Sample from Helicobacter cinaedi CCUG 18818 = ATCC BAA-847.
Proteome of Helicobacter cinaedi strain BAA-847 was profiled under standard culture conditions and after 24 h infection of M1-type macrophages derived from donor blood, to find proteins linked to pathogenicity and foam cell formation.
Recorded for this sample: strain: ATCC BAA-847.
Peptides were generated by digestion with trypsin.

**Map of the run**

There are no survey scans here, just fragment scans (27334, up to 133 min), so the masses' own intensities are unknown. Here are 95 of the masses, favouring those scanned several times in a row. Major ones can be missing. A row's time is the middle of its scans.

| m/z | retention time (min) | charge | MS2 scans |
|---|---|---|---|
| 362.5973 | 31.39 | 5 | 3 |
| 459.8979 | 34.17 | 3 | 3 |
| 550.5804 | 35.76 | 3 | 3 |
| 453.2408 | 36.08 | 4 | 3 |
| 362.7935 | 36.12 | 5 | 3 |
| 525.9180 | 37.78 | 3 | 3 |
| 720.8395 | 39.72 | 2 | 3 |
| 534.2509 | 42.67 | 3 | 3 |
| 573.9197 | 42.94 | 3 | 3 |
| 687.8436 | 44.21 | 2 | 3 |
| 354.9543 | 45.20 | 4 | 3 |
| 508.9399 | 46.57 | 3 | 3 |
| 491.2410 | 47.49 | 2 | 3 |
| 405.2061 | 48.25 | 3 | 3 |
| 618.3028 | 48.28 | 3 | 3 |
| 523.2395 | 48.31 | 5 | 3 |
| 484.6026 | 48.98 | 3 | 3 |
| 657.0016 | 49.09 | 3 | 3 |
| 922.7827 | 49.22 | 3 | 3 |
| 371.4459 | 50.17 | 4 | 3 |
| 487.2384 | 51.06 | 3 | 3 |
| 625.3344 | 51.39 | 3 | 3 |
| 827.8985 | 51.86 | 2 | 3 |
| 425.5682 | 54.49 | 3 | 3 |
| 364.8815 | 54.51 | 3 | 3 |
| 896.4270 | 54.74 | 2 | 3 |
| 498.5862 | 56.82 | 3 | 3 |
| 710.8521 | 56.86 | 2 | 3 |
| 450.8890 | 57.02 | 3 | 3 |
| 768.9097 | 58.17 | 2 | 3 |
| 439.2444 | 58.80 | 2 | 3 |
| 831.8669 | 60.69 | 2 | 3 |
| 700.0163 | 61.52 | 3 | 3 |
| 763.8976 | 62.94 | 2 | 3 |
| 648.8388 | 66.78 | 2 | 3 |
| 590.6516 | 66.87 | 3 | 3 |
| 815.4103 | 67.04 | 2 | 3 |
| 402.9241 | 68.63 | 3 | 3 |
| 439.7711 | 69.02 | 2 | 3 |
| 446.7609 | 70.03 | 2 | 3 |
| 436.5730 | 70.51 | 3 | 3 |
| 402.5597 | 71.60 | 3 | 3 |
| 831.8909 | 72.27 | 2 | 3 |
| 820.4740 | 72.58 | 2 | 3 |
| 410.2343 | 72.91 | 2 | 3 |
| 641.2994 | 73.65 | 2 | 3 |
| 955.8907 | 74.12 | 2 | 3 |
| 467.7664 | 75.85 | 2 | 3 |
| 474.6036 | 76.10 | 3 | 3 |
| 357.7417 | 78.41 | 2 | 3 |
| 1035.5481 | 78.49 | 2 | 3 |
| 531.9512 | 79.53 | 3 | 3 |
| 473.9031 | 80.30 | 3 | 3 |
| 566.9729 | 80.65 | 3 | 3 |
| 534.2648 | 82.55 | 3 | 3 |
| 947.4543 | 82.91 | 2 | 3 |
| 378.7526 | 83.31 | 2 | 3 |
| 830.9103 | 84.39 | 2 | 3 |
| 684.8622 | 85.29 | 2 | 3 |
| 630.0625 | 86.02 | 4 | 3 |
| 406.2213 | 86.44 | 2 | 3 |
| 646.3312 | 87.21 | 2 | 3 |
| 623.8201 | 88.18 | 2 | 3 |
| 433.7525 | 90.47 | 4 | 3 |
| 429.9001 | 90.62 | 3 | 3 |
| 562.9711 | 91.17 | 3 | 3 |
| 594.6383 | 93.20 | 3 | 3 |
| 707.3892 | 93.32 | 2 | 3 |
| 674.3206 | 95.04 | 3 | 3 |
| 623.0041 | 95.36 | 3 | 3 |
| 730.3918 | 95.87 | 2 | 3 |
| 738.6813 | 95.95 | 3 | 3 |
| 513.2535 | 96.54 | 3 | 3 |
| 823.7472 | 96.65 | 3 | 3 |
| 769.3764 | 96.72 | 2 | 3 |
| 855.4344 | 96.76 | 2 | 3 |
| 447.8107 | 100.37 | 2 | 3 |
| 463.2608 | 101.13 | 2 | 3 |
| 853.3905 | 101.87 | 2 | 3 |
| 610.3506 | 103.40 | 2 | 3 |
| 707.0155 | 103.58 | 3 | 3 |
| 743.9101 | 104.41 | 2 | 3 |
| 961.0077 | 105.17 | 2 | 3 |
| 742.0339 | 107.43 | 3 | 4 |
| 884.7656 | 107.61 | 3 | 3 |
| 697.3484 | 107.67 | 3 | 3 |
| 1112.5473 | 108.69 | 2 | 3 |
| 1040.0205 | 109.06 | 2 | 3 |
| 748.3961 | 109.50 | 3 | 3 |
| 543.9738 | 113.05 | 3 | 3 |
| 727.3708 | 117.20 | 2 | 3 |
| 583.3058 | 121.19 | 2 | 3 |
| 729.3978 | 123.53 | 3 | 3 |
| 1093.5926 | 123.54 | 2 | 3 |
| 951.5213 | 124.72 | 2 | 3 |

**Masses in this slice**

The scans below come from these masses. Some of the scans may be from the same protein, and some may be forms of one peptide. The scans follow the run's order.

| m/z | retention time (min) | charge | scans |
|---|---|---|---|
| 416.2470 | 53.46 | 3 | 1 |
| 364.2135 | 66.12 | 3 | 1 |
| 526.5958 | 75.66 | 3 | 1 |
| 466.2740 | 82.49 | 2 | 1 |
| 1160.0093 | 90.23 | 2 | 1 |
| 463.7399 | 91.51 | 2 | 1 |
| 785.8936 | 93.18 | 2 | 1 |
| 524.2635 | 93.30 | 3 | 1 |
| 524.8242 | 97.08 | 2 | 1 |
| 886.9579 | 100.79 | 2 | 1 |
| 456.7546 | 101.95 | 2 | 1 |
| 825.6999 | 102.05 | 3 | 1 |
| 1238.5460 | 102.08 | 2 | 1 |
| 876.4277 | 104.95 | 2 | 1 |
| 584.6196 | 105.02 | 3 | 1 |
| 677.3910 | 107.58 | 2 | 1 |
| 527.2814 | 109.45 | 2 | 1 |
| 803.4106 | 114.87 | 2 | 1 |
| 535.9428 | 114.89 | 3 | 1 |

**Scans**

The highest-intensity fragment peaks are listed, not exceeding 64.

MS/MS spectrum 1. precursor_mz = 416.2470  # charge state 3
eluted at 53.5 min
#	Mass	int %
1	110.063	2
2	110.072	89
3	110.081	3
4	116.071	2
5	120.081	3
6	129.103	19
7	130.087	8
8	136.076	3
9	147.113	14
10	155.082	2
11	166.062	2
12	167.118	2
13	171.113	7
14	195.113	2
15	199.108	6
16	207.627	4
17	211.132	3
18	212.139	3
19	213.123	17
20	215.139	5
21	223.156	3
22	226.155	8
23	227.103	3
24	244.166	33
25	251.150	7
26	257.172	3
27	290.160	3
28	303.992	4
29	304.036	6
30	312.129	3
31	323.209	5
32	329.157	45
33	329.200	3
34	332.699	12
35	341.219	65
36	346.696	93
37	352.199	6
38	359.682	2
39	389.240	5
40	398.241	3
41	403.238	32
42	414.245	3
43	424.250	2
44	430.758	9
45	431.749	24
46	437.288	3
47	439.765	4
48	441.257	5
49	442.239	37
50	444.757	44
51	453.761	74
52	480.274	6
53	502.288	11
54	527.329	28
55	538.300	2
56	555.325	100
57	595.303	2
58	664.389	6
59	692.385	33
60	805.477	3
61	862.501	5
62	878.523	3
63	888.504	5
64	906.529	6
Interpretation: RGDILHLTPPK - 0.99
Protein: 3-phosphoshikimate 1-carboxyvinyltransferase (aroA, A0AAI8MMA3)
Explained peaks:
110.072  imm H
129.103  y1-H2O
130.087  y1-NH3
147.113  y1
167.118  internal PP-CO
171.113  y3++
195.113  internal PP
199.108  internal TP
213.123  y4-NH3++
215.139  internal LT
223.156  internal LH-CO
226.155  y2-H2O
244.166  y2
251.150  internal LH
312.129  b3-NH3
323.209  y3-H2O
329.157  b3
341.219  y3
346.696  b6++
352.199  internal HLT
403.238  b7++
414.245  a4
442.239  b4
444.757  b8-H2O++
453.761  b8++
502.288  b9++
527.329  a5
538.300  b5-NH3
555.325  b5
664.389  a6
692.385  b6
888.504  b8-H2O

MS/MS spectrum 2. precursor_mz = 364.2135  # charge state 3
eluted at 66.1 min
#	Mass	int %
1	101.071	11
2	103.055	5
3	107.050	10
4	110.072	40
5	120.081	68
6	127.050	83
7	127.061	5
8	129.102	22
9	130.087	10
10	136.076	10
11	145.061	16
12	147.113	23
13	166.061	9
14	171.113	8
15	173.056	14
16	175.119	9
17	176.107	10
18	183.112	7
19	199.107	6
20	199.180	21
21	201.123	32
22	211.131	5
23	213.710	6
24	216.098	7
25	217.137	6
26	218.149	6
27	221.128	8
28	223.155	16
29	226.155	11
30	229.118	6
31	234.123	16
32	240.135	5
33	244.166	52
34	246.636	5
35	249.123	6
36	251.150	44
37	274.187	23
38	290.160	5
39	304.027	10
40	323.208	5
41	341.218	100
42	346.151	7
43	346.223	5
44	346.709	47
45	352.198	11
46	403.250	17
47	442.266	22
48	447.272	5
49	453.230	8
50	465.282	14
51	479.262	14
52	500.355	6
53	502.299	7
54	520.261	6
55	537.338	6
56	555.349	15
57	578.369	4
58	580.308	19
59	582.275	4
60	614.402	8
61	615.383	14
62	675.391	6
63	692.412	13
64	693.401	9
Against scan 1, this peptide measures about 156.10 Da lighter. Recurring here: that scan's y1, y2, y3 and y3++. Moved by the same mass: that scan's b3 to 173.056 (b2 here).
Interpretation: GDILHLTPPK - 0.99
Protein: 3-phosphoshikimate 1-carboxyvinyltransferase (aroA, A0AAI8MMA3)
Explained peaks:
110.072  imm H
129.102  y1-H2O
130.087  y1-NH3
145.061  a2
147.113  y1
171.113  y3++
173.056  b2
226.155  y2-H2O
244.166  y2
323.208  y3-H2O
341.218  y3
346.709  y6++
352.198  internal HLT
403.250  y7++
442.266  y4
465.282  internal LHLT
479.262  internal DILH
537.338  y5-H2O
555.349  y5
692.412  y6

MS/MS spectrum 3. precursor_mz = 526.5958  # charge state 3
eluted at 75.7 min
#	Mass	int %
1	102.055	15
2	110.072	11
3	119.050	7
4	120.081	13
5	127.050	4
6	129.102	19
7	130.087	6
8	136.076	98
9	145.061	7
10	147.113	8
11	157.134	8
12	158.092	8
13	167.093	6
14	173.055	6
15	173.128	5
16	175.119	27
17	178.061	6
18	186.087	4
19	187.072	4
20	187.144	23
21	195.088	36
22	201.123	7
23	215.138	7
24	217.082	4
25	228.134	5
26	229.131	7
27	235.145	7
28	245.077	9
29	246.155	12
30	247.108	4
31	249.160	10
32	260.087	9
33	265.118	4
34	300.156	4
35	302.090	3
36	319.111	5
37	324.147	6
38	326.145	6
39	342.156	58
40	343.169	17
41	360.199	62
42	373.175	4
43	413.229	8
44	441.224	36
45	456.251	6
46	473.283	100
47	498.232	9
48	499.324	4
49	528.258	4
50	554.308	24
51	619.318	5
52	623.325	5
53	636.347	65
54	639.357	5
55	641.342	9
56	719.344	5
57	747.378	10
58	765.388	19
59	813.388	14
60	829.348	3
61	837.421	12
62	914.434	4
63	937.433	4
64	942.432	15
Interpretation: GHFVLSGDEYLNAR - 0.99
Protein: 3-phosphoshikimate 1-carboxyvinyltransferase (aroA, A0AAI8MMA3)
Explained peaks:
102.055  imm E
110.072  imm H
120.081  imm F
127.050  internal SG-H2O
136.076  imm Y
145.061  internal SG
158.092  y1-NH3
167.093  a2
173.055  internal GD
173.128  internal LS-CO
175.119  y1
186.087  internal NA
195.088  b2
201.123  internal LS
217.082  internal DE-CO
228.134  internal LN
229.131  y2-NH3
245.077  internal DE
246.155  y2
260.087  internal SGD
324.147  b3-H2O
342.156  b3
343.169  y3-NH3
360.199  y3
373.175  internal LSGD
413.229  a4
441.224  b4
473.283  y4
554.308  b5
619.318  y5-NH3
623.325  b6-H2O
636.347  y5
641.342  b6
747.378  y6-H2O
765.388  y6
813.388  b8
914.434  a9
937.433  y8
942.432  b9

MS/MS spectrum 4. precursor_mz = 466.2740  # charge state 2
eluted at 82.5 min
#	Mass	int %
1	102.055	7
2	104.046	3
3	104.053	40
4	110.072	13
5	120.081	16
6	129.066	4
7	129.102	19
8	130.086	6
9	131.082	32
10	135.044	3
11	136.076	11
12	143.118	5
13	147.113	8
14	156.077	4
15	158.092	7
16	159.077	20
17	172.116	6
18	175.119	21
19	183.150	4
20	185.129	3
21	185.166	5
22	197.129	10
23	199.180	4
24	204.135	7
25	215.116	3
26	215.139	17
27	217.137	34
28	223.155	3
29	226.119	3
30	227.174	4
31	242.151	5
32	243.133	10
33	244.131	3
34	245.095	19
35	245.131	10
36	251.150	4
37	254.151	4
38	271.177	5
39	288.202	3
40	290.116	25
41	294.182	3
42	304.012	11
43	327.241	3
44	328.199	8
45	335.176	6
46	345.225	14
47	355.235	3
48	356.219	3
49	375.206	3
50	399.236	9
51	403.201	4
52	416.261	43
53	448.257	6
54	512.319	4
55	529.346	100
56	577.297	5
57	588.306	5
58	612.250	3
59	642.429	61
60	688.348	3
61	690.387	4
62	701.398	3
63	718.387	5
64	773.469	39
Interpretation: SAMILAGLR - 0.99
Protein: 3-phosphoshikimate 1-carboxyvinyltransferase (aroA, A0AAI8MMA3)
Explained peaks:
104.053  imm M
129.066  internal AG
131.082  a2
158.092  y1-NH3
159.077  b2
175.119  y1
185.129  internal LA
199.180  internal IL-CO
217.137  internal MI-CO
227.174  internal IL
242.151  internal LAG
245.131  internal MI
271.177  y2-NH3
288.202  y2
290.116  b3
328.199  y3-NH3
345.225  y3
355.235  internal ILAG
375.206  a4
399.236  y4-NH3
403.201  b4
416.261  y4
512.319  y5-NH3
529.346  y5
642.429  y6
773.469  y7

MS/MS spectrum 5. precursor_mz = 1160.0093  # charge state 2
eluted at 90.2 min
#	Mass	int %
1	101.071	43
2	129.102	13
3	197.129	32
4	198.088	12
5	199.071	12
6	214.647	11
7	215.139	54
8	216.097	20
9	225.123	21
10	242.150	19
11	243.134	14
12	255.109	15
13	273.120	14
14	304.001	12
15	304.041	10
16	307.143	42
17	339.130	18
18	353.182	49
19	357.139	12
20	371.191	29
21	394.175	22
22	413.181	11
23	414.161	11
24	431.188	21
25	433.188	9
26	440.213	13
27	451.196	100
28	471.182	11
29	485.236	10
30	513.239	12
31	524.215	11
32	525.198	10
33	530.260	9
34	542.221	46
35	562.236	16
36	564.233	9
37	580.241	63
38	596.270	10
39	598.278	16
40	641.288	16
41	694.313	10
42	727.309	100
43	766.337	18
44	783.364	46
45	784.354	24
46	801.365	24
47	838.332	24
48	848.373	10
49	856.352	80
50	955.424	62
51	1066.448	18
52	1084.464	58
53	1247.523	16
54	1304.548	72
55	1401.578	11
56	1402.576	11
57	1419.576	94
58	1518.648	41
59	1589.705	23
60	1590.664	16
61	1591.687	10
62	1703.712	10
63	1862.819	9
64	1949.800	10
Interpretation: EIQSGTNAVDGYEVEFEGSC(+57.02)K - 0.99
Protein: 3-phosphoshikimate 1-carboxyvinyltransferase (aroA, A0AAI8MMA3)
Explained peaks:
101.071  imm Q
129.102  y1-H2O
198.088  internal QS-H2O
215.139  a2
216.097  internal QS
225.123  b2-H2O
242.150  internal IQ
243.134  b2
255.109  internal QSG-H2O
273.120  internal QSG
307.143  y2
353.182  b3-H2O
371.191  b3
394.175  y3
433.188  y4-H2O
440.213  b4-H2O
451.196  y4
562.236  y5-H2O
580.241  y5
598.278  b6-H2O
727.309  y6
783.364  b8-H2O
784.354  b8-NH3
801.365  b8
838.332  y7-H2O
856.352  y7
955.424  y8
1066.448  y9-H2O
1084.464  y9
1247.523  y10
1304.548  y11
1401.578  y12-H2O
1402.576  y12-H2O iso1
1419.576  y12
1518.648  y13
1703.712  y15

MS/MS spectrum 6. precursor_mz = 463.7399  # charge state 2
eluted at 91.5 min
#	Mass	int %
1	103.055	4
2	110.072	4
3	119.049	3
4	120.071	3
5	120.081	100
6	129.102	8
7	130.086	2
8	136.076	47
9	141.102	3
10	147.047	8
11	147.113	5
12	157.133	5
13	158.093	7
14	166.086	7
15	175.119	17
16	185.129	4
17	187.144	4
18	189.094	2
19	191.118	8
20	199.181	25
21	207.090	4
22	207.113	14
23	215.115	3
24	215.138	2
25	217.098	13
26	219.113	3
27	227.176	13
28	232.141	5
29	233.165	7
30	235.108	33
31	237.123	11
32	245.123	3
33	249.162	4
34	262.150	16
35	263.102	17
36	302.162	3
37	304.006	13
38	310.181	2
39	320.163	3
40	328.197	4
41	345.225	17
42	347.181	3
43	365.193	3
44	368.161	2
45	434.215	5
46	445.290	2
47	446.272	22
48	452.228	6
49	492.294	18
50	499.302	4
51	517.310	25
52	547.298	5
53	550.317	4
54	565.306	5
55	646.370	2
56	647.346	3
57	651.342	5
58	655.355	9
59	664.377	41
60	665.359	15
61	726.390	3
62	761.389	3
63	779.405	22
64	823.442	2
Interpretation: FDFATLGR - 0.99
Protein: Bifunctional protein FolC (folC, A0AAI8MN89)
Explained peaks:
120.081  imm F
158.093  y1-NH3
175.119  y1
187.144  internal TL-CO
191.118  internal FA-CO
215.115  y2-NH3
215.138  internal TL
219.113  internal FA
232.141  y2
235.108  a2
263.102  b2
320.163  internal FAT
328.197  y3-NH3
345.225  y3
446.272  y4
499.302  y5-H2O
517.310  y5
646.370  y6-H2O
647.346  y6-NH3
664.377  y6
761.389  y7-H2O
779.405  y7

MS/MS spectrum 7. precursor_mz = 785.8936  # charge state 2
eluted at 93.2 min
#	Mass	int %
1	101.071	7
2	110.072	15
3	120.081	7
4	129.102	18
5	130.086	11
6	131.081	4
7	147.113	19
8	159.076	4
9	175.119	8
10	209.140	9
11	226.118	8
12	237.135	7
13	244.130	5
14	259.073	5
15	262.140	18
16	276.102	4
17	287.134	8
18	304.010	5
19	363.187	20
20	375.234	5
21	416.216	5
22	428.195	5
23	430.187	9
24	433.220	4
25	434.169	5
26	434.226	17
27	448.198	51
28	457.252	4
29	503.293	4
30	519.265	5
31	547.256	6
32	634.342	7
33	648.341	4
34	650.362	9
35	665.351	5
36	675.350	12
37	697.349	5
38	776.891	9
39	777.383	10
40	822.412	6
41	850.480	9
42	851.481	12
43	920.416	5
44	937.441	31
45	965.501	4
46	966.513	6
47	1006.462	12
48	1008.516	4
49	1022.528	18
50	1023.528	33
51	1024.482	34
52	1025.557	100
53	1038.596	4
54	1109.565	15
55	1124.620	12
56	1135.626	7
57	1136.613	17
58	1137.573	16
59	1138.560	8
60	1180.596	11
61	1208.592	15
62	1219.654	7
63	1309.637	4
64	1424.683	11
Interpretation: RFELEFDSIATDK - 0.99
Protein: 3-phosphoshikimate 1-carboxyvinyltransferase (aroA, A0AAI8MMA3)
Explained peaks:
120.081  imm F
129.102  y1-H2O
130.086  y1-NH3
147.113  y1
244.130  y2-H2O
262.140  y2
363.187  y3
416.216  y4-H2O
433.220  b3
434.226  y4
634.342  y6
675.350  b5
776.891  precursor-H2O++
777.383  precursor-NH3++
822.412  b6
920.416  b7-NH3
937.441  b7
1006.462  b8-H2O
1024.482  b8
1109.565  a9
1137.573  b9
1138.560  y10
1180.596  a10
1208.592  b10
1309.637  b11
1424.683  b12
Likely interfering peptide: FYHVPMILNPQGR (2+, m/z 786.41): y1 175.119, b3 448.198, y4 457.252, y9 1025.557, y10 1124.620

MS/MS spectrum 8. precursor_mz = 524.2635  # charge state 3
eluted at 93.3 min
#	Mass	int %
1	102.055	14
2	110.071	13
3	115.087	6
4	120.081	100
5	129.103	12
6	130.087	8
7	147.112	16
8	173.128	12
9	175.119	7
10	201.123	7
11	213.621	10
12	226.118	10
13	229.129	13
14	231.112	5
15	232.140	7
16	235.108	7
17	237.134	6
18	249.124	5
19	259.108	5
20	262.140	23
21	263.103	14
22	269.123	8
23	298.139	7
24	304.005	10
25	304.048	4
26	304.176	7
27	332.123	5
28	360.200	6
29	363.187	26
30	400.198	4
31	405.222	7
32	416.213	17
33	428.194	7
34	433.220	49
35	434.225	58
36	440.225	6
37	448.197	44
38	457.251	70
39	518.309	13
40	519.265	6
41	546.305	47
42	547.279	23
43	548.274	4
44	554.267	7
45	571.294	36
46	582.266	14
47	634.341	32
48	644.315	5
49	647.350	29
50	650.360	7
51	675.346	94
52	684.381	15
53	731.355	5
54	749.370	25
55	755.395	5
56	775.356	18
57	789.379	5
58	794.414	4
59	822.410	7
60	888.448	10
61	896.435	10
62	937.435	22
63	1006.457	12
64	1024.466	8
Same neutral mass as scan 7, in a different charge state and at about the same time. Recurring here: that scan's b6, b7, b8, y1, y2, y3, y4 and y6.
Interpretation: RFELEFDSIATDK - 0.99
Protein: 3-phosphoshikimate 1-carboxyvinyltransferase (aroA, A0AAI8MMA3)
Explained peaks:
102.055  imm E
120.081  imm F
129.103  y1-H2O
130.087  y1-NH3
147.112  y1
173.128  internal SI-CO
201.123  internal SI
235.108  internal FD-CO
262.140  y2
263.103  internal FD
304.176  b2
363.187  y3
405.222  a3
416.213  y4-H2O
433.220  b3
434.225  y4
518.309  a4
546.305  b4
634.341  y6
647.350  a5
675.346  b5
731.355  y7-H2O
749.370  y7
794.414  a6
822.410  b6
896.435  y8
937.435  b7
1006.457  b8-H2O
1024.466  b8
Likely interfering peptide: FYHVPMILNPQGR (3+, m/z 524.61): y1 175.119, y2 232.140, y3 360.200, b3 448.197, y4 457.251, y5 571.294, b5 644.315, y6 684.381, b6 775.356, b7 888.448

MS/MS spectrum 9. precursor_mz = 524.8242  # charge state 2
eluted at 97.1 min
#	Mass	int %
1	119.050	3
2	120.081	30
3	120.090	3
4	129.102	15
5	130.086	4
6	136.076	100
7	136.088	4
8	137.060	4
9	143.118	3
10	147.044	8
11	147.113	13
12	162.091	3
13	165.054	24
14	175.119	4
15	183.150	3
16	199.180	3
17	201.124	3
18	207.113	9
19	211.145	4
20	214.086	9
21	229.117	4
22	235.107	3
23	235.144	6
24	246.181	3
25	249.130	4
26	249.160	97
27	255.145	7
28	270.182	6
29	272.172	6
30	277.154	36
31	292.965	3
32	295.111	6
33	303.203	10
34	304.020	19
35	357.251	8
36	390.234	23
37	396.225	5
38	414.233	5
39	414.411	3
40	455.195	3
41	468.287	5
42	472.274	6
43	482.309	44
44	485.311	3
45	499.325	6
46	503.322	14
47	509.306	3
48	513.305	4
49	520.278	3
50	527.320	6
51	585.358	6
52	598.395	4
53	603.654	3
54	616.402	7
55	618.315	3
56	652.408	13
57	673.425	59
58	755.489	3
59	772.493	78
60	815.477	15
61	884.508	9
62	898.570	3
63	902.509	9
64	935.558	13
Interpretation: LYVGLLSGVK - 0.99
Protein: 3-phosphoshikimate 1-carboxyvinyltransferase (aroA, A0AAI8MMA3)
Explained peaks:
129.102  y1-H2O
130.086  y1-NH3
136.076  imm Y
147.113  y1
201.124  internal LS
246.181  y2
249.160  a2
270.182  internal VGL
277.154  b2
303.203  y3
390.234  y4
468.287  y9++
485.311  y5-H2O
503.322  y5
598.395  y6-H2O
616.402  y6
673.425  y7
772.493  y8
935.558  y9
Likely interfering peptide: FSYGIPIPR (2+, m/z 525.29): y1 175.119, b2 235.107, y2 272.172, b4 455.195, y4 482.309, y7 815.477, y8 902.509

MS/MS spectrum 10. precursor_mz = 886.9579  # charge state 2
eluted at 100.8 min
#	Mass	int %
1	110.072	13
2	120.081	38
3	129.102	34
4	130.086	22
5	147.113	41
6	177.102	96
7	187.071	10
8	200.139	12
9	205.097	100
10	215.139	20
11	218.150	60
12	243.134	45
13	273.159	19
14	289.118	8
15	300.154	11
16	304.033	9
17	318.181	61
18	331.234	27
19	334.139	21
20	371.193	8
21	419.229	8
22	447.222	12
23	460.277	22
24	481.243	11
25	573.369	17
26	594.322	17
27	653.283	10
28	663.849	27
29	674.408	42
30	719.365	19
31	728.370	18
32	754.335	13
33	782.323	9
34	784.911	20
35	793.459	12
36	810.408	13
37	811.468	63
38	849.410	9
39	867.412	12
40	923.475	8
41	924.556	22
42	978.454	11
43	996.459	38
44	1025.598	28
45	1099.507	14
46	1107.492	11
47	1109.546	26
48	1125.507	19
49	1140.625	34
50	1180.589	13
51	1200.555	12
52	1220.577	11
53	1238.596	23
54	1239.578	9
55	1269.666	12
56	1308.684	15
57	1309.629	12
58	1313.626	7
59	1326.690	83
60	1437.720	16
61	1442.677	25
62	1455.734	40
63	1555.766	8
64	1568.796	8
Interpretation: GFLEGEDTLHTLEIAK - 0.99
Protein: 3-phosphoshikimate 1-carboxyvinyltransferase (aroA, A0AAI8MMA3)
Explained peaks:
110.072  imm H
120.081  imm F
129.102  y1-H2O
130.086  y1-NH3
147.113  y1
177.102  a2
187.071  internal EG
200.139  y2-H2O
205.097  b2
215.139  internal TL
218.150  y2
243.134  internal LE
300.154  internal LEG
318.181  b3
331.234  y3
419.229  a4
447.222  b4
460.277  y4
481.243  internal HTLE
663.849  y12++
674.408  y6
719.365  y13-H2O++
728.370  y13++
784.911  y14++
793.459  y7-H2O
811.468  y7
924.556  y8
1025.598  y9
1099.507  b10
1140.625  y10
1200.555  b11
1269.666  y11
1308.684  y12-H2O
1313.626  b12
1326.690  y12
1437.720  y13-H2O
1442.677  b13
1455.734  y13
1555.766  b14

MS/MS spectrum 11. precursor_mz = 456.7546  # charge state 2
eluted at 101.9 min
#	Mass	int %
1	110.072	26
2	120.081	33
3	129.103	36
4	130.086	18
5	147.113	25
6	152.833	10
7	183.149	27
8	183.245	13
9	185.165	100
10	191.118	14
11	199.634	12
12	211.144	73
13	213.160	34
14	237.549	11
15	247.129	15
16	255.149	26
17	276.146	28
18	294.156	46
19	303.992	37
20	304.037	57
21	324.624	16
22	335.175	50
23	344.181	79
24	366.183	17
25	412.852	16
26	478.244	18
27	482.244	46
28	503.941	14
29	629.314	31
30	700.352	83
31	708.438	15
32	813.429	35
Interpretation: VLAFFGMK - 0.99
Protein: Bifunctional protein FolC (folC, A0AAI8MN89)
Explained peaks:
120.081  imm F
129.103  y1-H2O
130.086  y1-NH3
147.113  y1
185.165  a2
213.160  b2
335.175  y3
366.183  internal AFF
482.244  y4
629.314  y5
700.352  y6
813.429  y7

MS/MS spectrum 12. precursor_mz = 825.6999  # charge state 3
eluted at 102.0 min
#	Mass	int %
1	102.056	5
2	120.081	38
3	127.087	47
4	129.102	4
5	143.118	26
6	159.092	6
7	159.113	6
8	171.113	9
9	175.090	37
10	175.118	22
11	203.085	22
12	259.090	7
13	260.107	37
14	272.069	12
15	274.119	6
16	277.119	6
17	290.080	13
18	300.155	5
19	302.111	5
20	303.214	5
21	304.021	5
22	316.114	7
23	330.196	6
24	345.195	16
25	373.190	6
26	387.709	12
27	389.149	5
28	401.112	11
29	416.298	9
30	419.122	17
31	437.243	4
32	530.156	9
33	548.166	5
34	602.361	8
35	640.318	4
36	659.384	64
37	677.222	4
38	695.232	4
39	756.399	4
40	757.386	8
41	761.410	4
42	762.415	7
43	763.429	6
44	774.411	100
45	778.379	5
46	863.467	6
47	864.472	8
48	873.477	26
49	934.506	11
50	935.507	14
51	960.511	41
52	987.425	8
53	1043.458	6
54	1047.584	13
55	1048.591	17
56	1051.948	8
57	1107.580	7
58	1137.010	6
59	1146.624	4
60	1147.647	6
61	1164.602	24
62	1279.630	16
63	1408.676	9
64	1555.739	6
Interpretation: AMGIEC(+57.02)EEFEDGFSVN(+0.98)GGELKR - 0.99
Protein: 3-phosphoshikimate 1-carboxyvinyltransferase (aroA, A0AAI8MMA3)
Explained peaks:
102.056  imm E
120.081  imm F
143.118  internal GI-CO
171.113  internal GI
175.090  a2
175.118  y1
203.085  b2
259.090  internal EE
260.107  b3
272.069  internal EC(+57.02)-H2O
277.119  internal EF
290.080  internal EC(+57.02)
300.155  internal GIE
303.214  y2
330.196  y6++
345.195  a4
373.190  b4
387.709  y7++
401.112  internal EC(+57.02)E-H2O
416.298  y3
419.122  internal EC(+57.02)E
437.243  y8++
548.166  internal EC(+57.02)EE
602.361  y5
640.318  y12++
659.384  y6
756.399  y7-H2O
757.386  y7-NH3
774.411  y7
778.379  y14++
873.477  y8
960.511  y9
987.425  y17++
1051.948  y18++
1107.580  y10
1137.010  y20++
1164.602  y11
1279.630  y12
1408.676  y13
1555.739  y14

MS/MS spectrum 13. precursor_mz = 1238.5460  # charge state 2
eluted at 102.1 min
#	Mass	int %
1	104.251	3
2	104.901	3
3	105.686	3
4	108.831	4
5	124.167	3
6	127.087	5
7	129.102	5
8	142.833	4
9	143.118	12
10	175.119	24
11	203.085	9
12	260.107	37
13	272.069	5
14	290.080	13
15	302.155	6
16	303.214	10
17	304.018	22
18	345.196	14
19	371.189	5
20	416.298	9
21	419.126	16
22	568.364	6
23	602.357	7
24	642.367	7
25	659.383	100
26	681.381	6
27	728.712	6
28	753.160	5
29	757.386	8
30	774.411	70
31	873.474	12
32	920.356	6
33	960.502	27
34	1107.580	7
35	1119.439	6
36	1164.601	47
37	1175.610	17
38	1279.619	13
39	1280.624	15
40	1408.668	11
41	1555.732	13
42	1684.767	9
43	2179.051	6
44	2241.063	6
Interpretation: AMGIEC(+57.02)EEFEDGFSVN(+0.98)GGELKR at M+1 - 0.85; or another sequence or form - 0.15
Protein: 3-phosphoshikimate 1-carboxyvinyltransferase (aroA, A0AAI8MMA3)
Explained peaks:
175.119  y1
203.085  b2
260.107  b3
272.069  internal EC(+57.02)-H2O
290.080  internal EC(+57.02)
302.155  internal MGI
303.214  y2
416.298  y3
419.126  internal EC(+57.02)E
602.357  y5
659.383  y6
757.386  y7-NH3
774.411  y7
873.474  y8
920.356  b8
960.502  y9
1107.580  y10
1164.601  y11
1279.619  y12
1280.624  y12 iso1
1408.668  y13
1555.732  y14
1684.767  y15

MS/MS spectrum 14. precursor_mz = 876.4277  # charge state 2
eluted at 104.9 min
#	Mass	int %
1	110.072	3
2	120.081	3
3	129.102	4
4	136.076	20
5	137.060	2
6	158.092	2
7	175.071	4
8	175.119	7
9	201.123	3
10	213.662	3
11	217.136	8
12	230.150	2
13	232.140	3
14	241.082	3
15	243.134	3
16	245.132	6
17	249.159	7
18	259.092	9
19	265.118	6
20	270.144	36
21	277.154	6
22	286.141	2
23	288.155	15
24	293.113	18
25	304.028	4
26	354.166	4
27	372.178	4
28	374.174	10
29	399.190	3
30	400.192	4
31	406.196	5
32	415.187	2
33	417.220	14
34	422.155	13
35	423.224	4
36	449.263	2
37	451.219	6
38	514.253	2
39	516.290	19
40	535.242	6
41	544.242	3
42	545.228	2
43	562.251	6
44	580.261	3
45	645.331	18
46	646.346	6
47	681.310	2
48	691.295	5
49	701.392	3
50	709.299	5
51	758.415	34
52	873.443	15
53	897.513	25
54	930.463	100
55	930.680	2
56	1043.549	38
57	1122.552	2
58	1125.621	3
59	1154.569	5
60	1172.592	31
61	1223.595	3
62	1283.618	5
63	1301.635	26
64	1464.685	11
Interpretation: SSLYEEIGDIEVQGGR - 0.99
Protein: 3-phosphoshikimate 1-carboxyvinyltransferase (aroA, A0AAI8MMA3)
Explained peaks:
136.076  imm Y
158.092  y1-NH3
175.071  b2
175.119  y1
201.123  internal SL
232.140  y2
241.082  internal EE-H2O
243.134  internal EI
249.159  internal LY-CO
259.092  internal EE
265.118  internal YE-CO
270.144  b3-H2O
277.154  internal LY
286.141  internal IGD
288.155  b3
293.113  internal YE
354.166  internal EEI-H2O
372.178  internal EEI
400.192  y4-NH3
406.196  internal LYE
417.220  y4
422.155  internal YEE
423.224  a4
451.219  b4
516.290  y5
535.242  internal LYEE
562.251  b5-H2O
580.261  b5
645.331  y6
681.310  a6
691.295  b6-H2O
709.299  b6
758.415  y7
873.443  y8
930.463  y9
1043.549  y10
1172.592  y11
1283.618  y12-H2O
1301.635  y12
1464.685  y13

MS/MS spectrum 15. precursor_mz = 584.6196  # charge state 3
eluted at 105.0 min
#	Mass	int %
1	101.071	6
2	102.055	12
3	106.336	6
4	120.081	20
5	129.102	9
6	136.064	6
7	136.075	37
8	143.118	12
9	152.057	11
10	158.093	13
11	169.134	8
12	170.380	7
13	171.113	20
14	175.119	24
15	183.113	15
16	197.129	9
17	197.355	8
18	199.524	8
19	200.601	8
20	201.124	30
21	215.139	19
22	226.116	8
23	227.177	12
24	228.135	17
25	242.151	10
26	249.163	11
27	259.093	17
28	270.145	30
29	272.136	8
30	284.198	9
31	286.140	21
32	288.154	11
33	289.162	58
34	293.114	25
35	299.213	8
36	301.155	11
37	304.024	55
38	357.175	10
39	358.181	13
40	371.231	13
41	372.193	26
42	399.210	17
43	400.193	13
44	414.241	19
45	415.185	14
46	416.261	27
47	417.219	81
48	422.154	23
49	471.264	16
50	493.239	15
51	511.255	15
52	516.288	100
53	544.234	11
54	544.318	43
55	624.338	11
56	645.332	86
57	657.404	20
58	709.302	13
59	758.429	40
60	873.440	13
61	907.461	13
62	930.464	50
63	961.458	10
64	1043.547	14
The same neutral mass as scan 14, in a different charge state and at about the same time. Shared peaks include scan 14's b6, y1, y4, y5, y6, y8, y9 and y10.
Interpretation: SSLYEEIGDIEVQGGR - 0.98
Protein: 3-phosphoshikimate 1-carboxyvinyltransferase (aroA, A0AAI8MMA3)
Explained peaks:
101.071  imm Q
102.055  imm E
136.075  imm Y
143.118  internal IG-CO
158.093  y1-NH3
171.113  internal IG
175.119  y1
183.113  internal SL-H2O
200.601  y4-NH3++
201.124  internal SL
228.135  internal VQ
259.093  internal EE
270.145  b3-H2O
272.136  y3-NH3
286.140  internal IGD
288.154  b3
289.162  y3
293.114  internal YE
357.175  internal EVQ
399.210  y4-H2O
400.193  y4-NH3
415.185  internal EIGD
417.219  y4
422.154  internal YEE
516.288  y5
645.332  y6
709.302  b6
873.440  y8
930.464  y9
1043.547  y10

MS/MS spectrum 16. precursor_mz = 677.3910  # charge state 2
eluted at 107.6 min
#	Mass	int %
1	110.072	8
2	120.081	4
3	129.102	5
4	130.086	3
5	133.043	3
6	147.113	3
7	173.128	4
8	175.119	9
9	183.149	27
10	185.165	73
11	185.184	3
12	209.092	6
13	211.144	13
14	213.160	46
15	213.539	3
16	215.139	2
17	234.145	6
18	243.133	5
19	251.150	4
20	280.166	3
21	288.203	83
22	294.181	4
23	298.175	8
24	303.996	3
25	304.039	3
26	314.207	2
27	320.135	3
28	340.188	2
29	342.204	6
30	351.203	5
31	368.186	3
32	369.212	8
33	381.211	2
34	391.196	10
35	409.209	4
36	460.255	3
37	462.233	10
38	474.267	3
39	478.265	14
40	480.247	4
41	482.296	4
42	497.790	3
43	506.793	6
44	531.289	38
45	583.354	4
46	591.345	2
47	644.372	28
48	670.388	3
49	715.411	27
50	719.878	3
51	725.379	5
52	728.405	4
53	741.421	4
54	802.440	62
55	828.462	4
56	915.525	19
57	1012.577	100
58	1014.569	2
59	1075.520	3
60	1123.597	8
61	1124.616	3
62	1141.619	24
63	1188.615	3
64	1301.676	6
Interpretation: VIEPLSAIGADIR - 0.99
Protein: 3-phosphoshikimate 1-carboxyvinyltransferase (aroA, A0AAI8MMA3)
Explained peaks:
175.119  y1
183.149  internal PL-CO
185.165  a2
211.144  internal PL
213.160  b2
215.139  internal IE-CO
243.133  internal IE
280.166  internal PLS-H2O
288.203  y2
298.175  internal PLS
314.207  a3
340.188  internal IEP
342.204  b3
369.212  internal PLSA
474.267  y4
482.296  internal PLSAI
497.790  y10-H2O++
506.793  y10++
531.289  y5
644.372  y6
715.411  y7
802.440  y8
915.525  y9
1012.577  y10
1141.619  y11

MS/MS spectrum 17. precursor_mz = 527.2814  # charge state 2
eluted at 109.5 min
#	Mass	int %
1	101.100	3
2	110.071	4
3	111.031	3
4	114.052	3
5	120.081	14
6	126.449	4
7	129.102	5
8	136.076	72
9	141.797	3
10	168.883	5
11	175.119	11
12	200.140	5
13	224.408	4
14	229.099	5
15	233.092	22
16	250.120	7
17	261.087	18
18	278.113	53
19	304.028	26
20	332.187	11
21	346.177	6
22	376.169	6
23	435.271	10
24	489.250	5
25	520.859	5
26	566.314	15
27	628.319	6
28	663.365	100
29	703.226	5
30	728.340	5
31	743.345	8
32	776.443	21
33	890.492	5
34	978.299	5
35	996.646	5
Interpretation: YNLPMFLR - 0.99
Protein: Bifunctional protein FolC (folC, A0AAI8MN89)
Explained peaks:
120.081  imm F
136.076  imm Y
175.119  y1
229.099  internal PM
250.120  a2
261.087  b2-NH3
278.113  b2
332.187  y5++
376.169  internal PMF
435.271  y3
489.250  internal LPMF
566.314  y4
663.365  y5
776.443  y6
890.492  y7

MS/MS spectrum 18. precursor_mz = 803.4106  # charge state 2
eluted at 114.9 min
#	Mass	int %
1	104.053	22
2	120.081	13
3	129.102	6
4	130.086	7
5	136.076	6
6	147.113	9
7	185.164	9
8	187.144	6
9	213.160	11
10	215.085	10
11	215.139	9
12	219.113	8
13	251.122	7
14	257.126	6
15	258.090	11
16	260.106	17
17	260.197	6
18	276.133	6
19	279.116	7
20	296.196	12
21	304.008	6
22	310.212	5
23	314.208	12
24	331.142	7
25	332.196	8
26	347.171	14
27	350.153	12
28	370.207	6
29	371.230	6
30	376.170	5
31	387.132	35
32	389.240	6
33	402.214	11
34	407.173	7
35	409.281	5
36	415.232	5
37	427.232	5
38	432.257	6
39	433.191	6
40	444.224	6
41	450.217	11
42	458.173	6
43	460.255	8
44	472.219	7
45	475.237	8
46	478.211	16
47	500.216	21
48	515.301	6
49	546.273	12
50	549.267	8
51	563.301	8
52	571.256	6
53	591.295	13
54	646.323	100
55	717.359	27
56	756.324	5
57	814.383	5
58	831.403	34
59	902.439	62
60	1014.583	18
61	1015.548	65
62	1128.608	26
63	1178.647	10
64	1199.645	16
Interpretation: GAMFALLANAPC(+57.02)EIK - 0.99
Protein: 3-phosphoshikimate 1-carboxyvinyltransferase (aroA, A0AAI8MMA3)
Explained peaks:
104.053  imm M
120.081  imm F
129.102  y1-H2O
130.086  y1-NH3
147.113  y1
219.113  internal FA
251.122  internal MF-CO
257.126  internal ANA
258.090  internal PC(+57.02)
260.106  b3
260.197  y2
279.116  internal MF
332.196  internal FAL
350.153  internal AMF
370.207  internal LANA
371.230  y3-H2O
387.132  internal PC(+57.02)E
389.240  y3
407.173  b4
450.217  a5
458.173  internal APC(+57.02)E
478.211  b5
500.216  internal PC(+57.02)EI
549.267  y4
563.301  a6
591.295  b6
646.323  y5
717.359  y6
814.383  y7-NH3
831.403  y7
902.439  y8
1128.608  y10
1199.645  y11

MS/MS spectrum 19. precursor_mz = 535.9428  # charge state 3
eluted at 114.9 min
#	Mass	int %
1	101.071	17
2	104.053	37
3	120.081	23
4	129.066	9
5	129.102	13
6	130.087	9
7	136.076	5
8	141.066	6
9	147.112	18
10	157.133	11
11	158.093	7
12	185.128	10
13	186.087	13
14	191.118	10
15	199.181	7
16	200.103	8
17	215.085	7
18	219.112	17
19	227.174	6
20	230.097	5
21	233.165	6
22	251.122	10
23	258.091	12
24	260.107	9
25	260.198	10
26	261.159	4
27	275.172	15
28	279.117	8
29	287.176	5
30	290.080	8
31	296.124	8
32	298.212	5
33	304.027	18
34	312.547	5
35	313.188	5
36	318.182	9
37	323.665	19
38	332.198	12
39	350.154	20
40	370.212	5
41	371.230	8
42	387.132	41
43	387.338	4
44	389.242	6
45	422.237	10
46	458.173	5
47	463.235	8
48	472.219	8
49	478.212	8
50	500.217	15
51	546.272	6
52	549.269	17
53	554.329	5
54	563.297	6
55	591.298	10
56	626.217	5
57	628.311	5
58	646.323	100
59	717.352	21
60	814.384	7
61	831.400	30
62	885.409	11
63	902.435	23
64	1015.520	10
The same neutral mass as scan 18, at another charge and at about the same time. Recurring here: that scan's y1, y2, y3, y4, y5, y6, y7 and y8.
Interpretation: GAMFALLANAPC(+57.02)EIK - 0.99
Protein: 3-phosphoshikimate 1-carboxyvinyltransferase (aroA, A0AAI8MMA3)
Explained peaks:
101.071  a2
104.053  imm M
120.081  imm F
129.066  b2
129.102  y1-H2O
130.087  y1-NH3
147.112  y1
157.133  internal AL-CO
158.093  internal AN-CO
185.128  internal AL
186.087  internal AN
191.118  internal FA-CO
199.181  internal LL-CO
219.112  internal FA
227.174  internal LL
230.097  internal PC(+57.02)-CO
251.122  internal MF-CO
258.091  internal PC(+57.02)
260.107  b3
260.198  y2
279.117  internal MF
290.080  internal C(+57.02)E
298.212  internal ALL
323.665  y5++
332.198  internal FAL
350.154  internal AMF
371.230  y3-H2O
387.132  internal PC(+57.02)E
389.242  y3
458.173  internal APC(+57.02)E
463.235  internal MFAL
478.212  b5
500.217  internal PC(+57.02)EI
549.269  y4
563.297  a6
591.298  b6
628.311  y5-H2O
646.323  y5
717.352  y6
814.384  y7-NH3
831.400  y7
885.409  y8-NH3
902.435  y8
1015.520  y9

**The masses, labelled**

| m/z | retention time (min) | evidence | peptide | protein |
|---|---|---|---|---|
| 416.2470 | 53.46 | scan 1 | RGDILHLTPPK | aroA |
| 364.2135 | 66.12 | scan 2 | GDILHLTPPK | aroA |
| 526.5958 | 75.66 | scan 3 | GHFVLSGDEYLNAR | aroA |
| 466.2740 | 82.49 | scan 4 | SAMILAGLR | aroA |
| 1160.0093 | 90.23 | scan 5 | EIQSGTNAVDGYEVEFEGSC(+57.02)K | aroA |
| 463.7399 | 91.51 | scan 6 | FDFATLGR | folC |
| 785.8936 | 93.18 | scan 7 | RFELEFDSIATDK | aroA |
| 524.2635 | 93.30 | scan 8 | RFELEFDSIATDK | aroA |
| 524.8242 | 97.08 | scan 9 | LYVGLLSGVK | aroA |
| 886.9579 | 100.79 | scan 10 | GFLEGEDTLHTLEIAK | aroA |
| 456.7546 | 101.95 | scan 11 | VLAFFGMK | folC |
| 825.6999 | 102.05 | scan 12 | AMGIEC(+57.02)EEFEDGFSVN(+0.98)GGELKR | aroA |
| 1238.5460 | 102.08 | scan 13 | AMGIEC(+57.02)EEFEDGFSVN(+0.98)GGELKR at M+1 | aroA |
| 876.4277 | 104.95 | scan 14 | SSLYEEIGDIEVQGGR | aroA |
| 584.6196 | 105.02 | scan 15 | SSLYEEIGDIEVQGGR | aroA |
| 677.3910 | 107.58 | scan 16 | VIEPLSAIGADIR | aroA |
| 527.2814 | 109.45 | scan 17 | YNLPMFLR | folC |
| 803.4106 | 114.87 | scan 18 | GAMFALLANAPC(+57.02)EIK | aroA |
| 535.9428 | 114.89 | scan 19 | GAMFALLANAPC(+57.02)EIK | aroA |

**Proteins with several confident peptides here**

- Scans 1, 2, 3, 4, 5, 7, 8, 9, 10, 12, 13, 14, 15, 16, 18 and 19: 12 peptides of 3-phosphoshikimate 1-carboxyvinyltransferase (aroA, A0AAI8MMA3). These scans cover residues 11-23, 29-59, 68-78, 99-122, 127-139, 172-180, 212-232, 293-308 and 364-385 of its 437 residues.
- Scans 6, 11 and 17: 3 peptides of Bifunctional protein FolC (folC, A0AAI8MN89). These scans cover residues 242-249 and 258-273 of its 407 residues.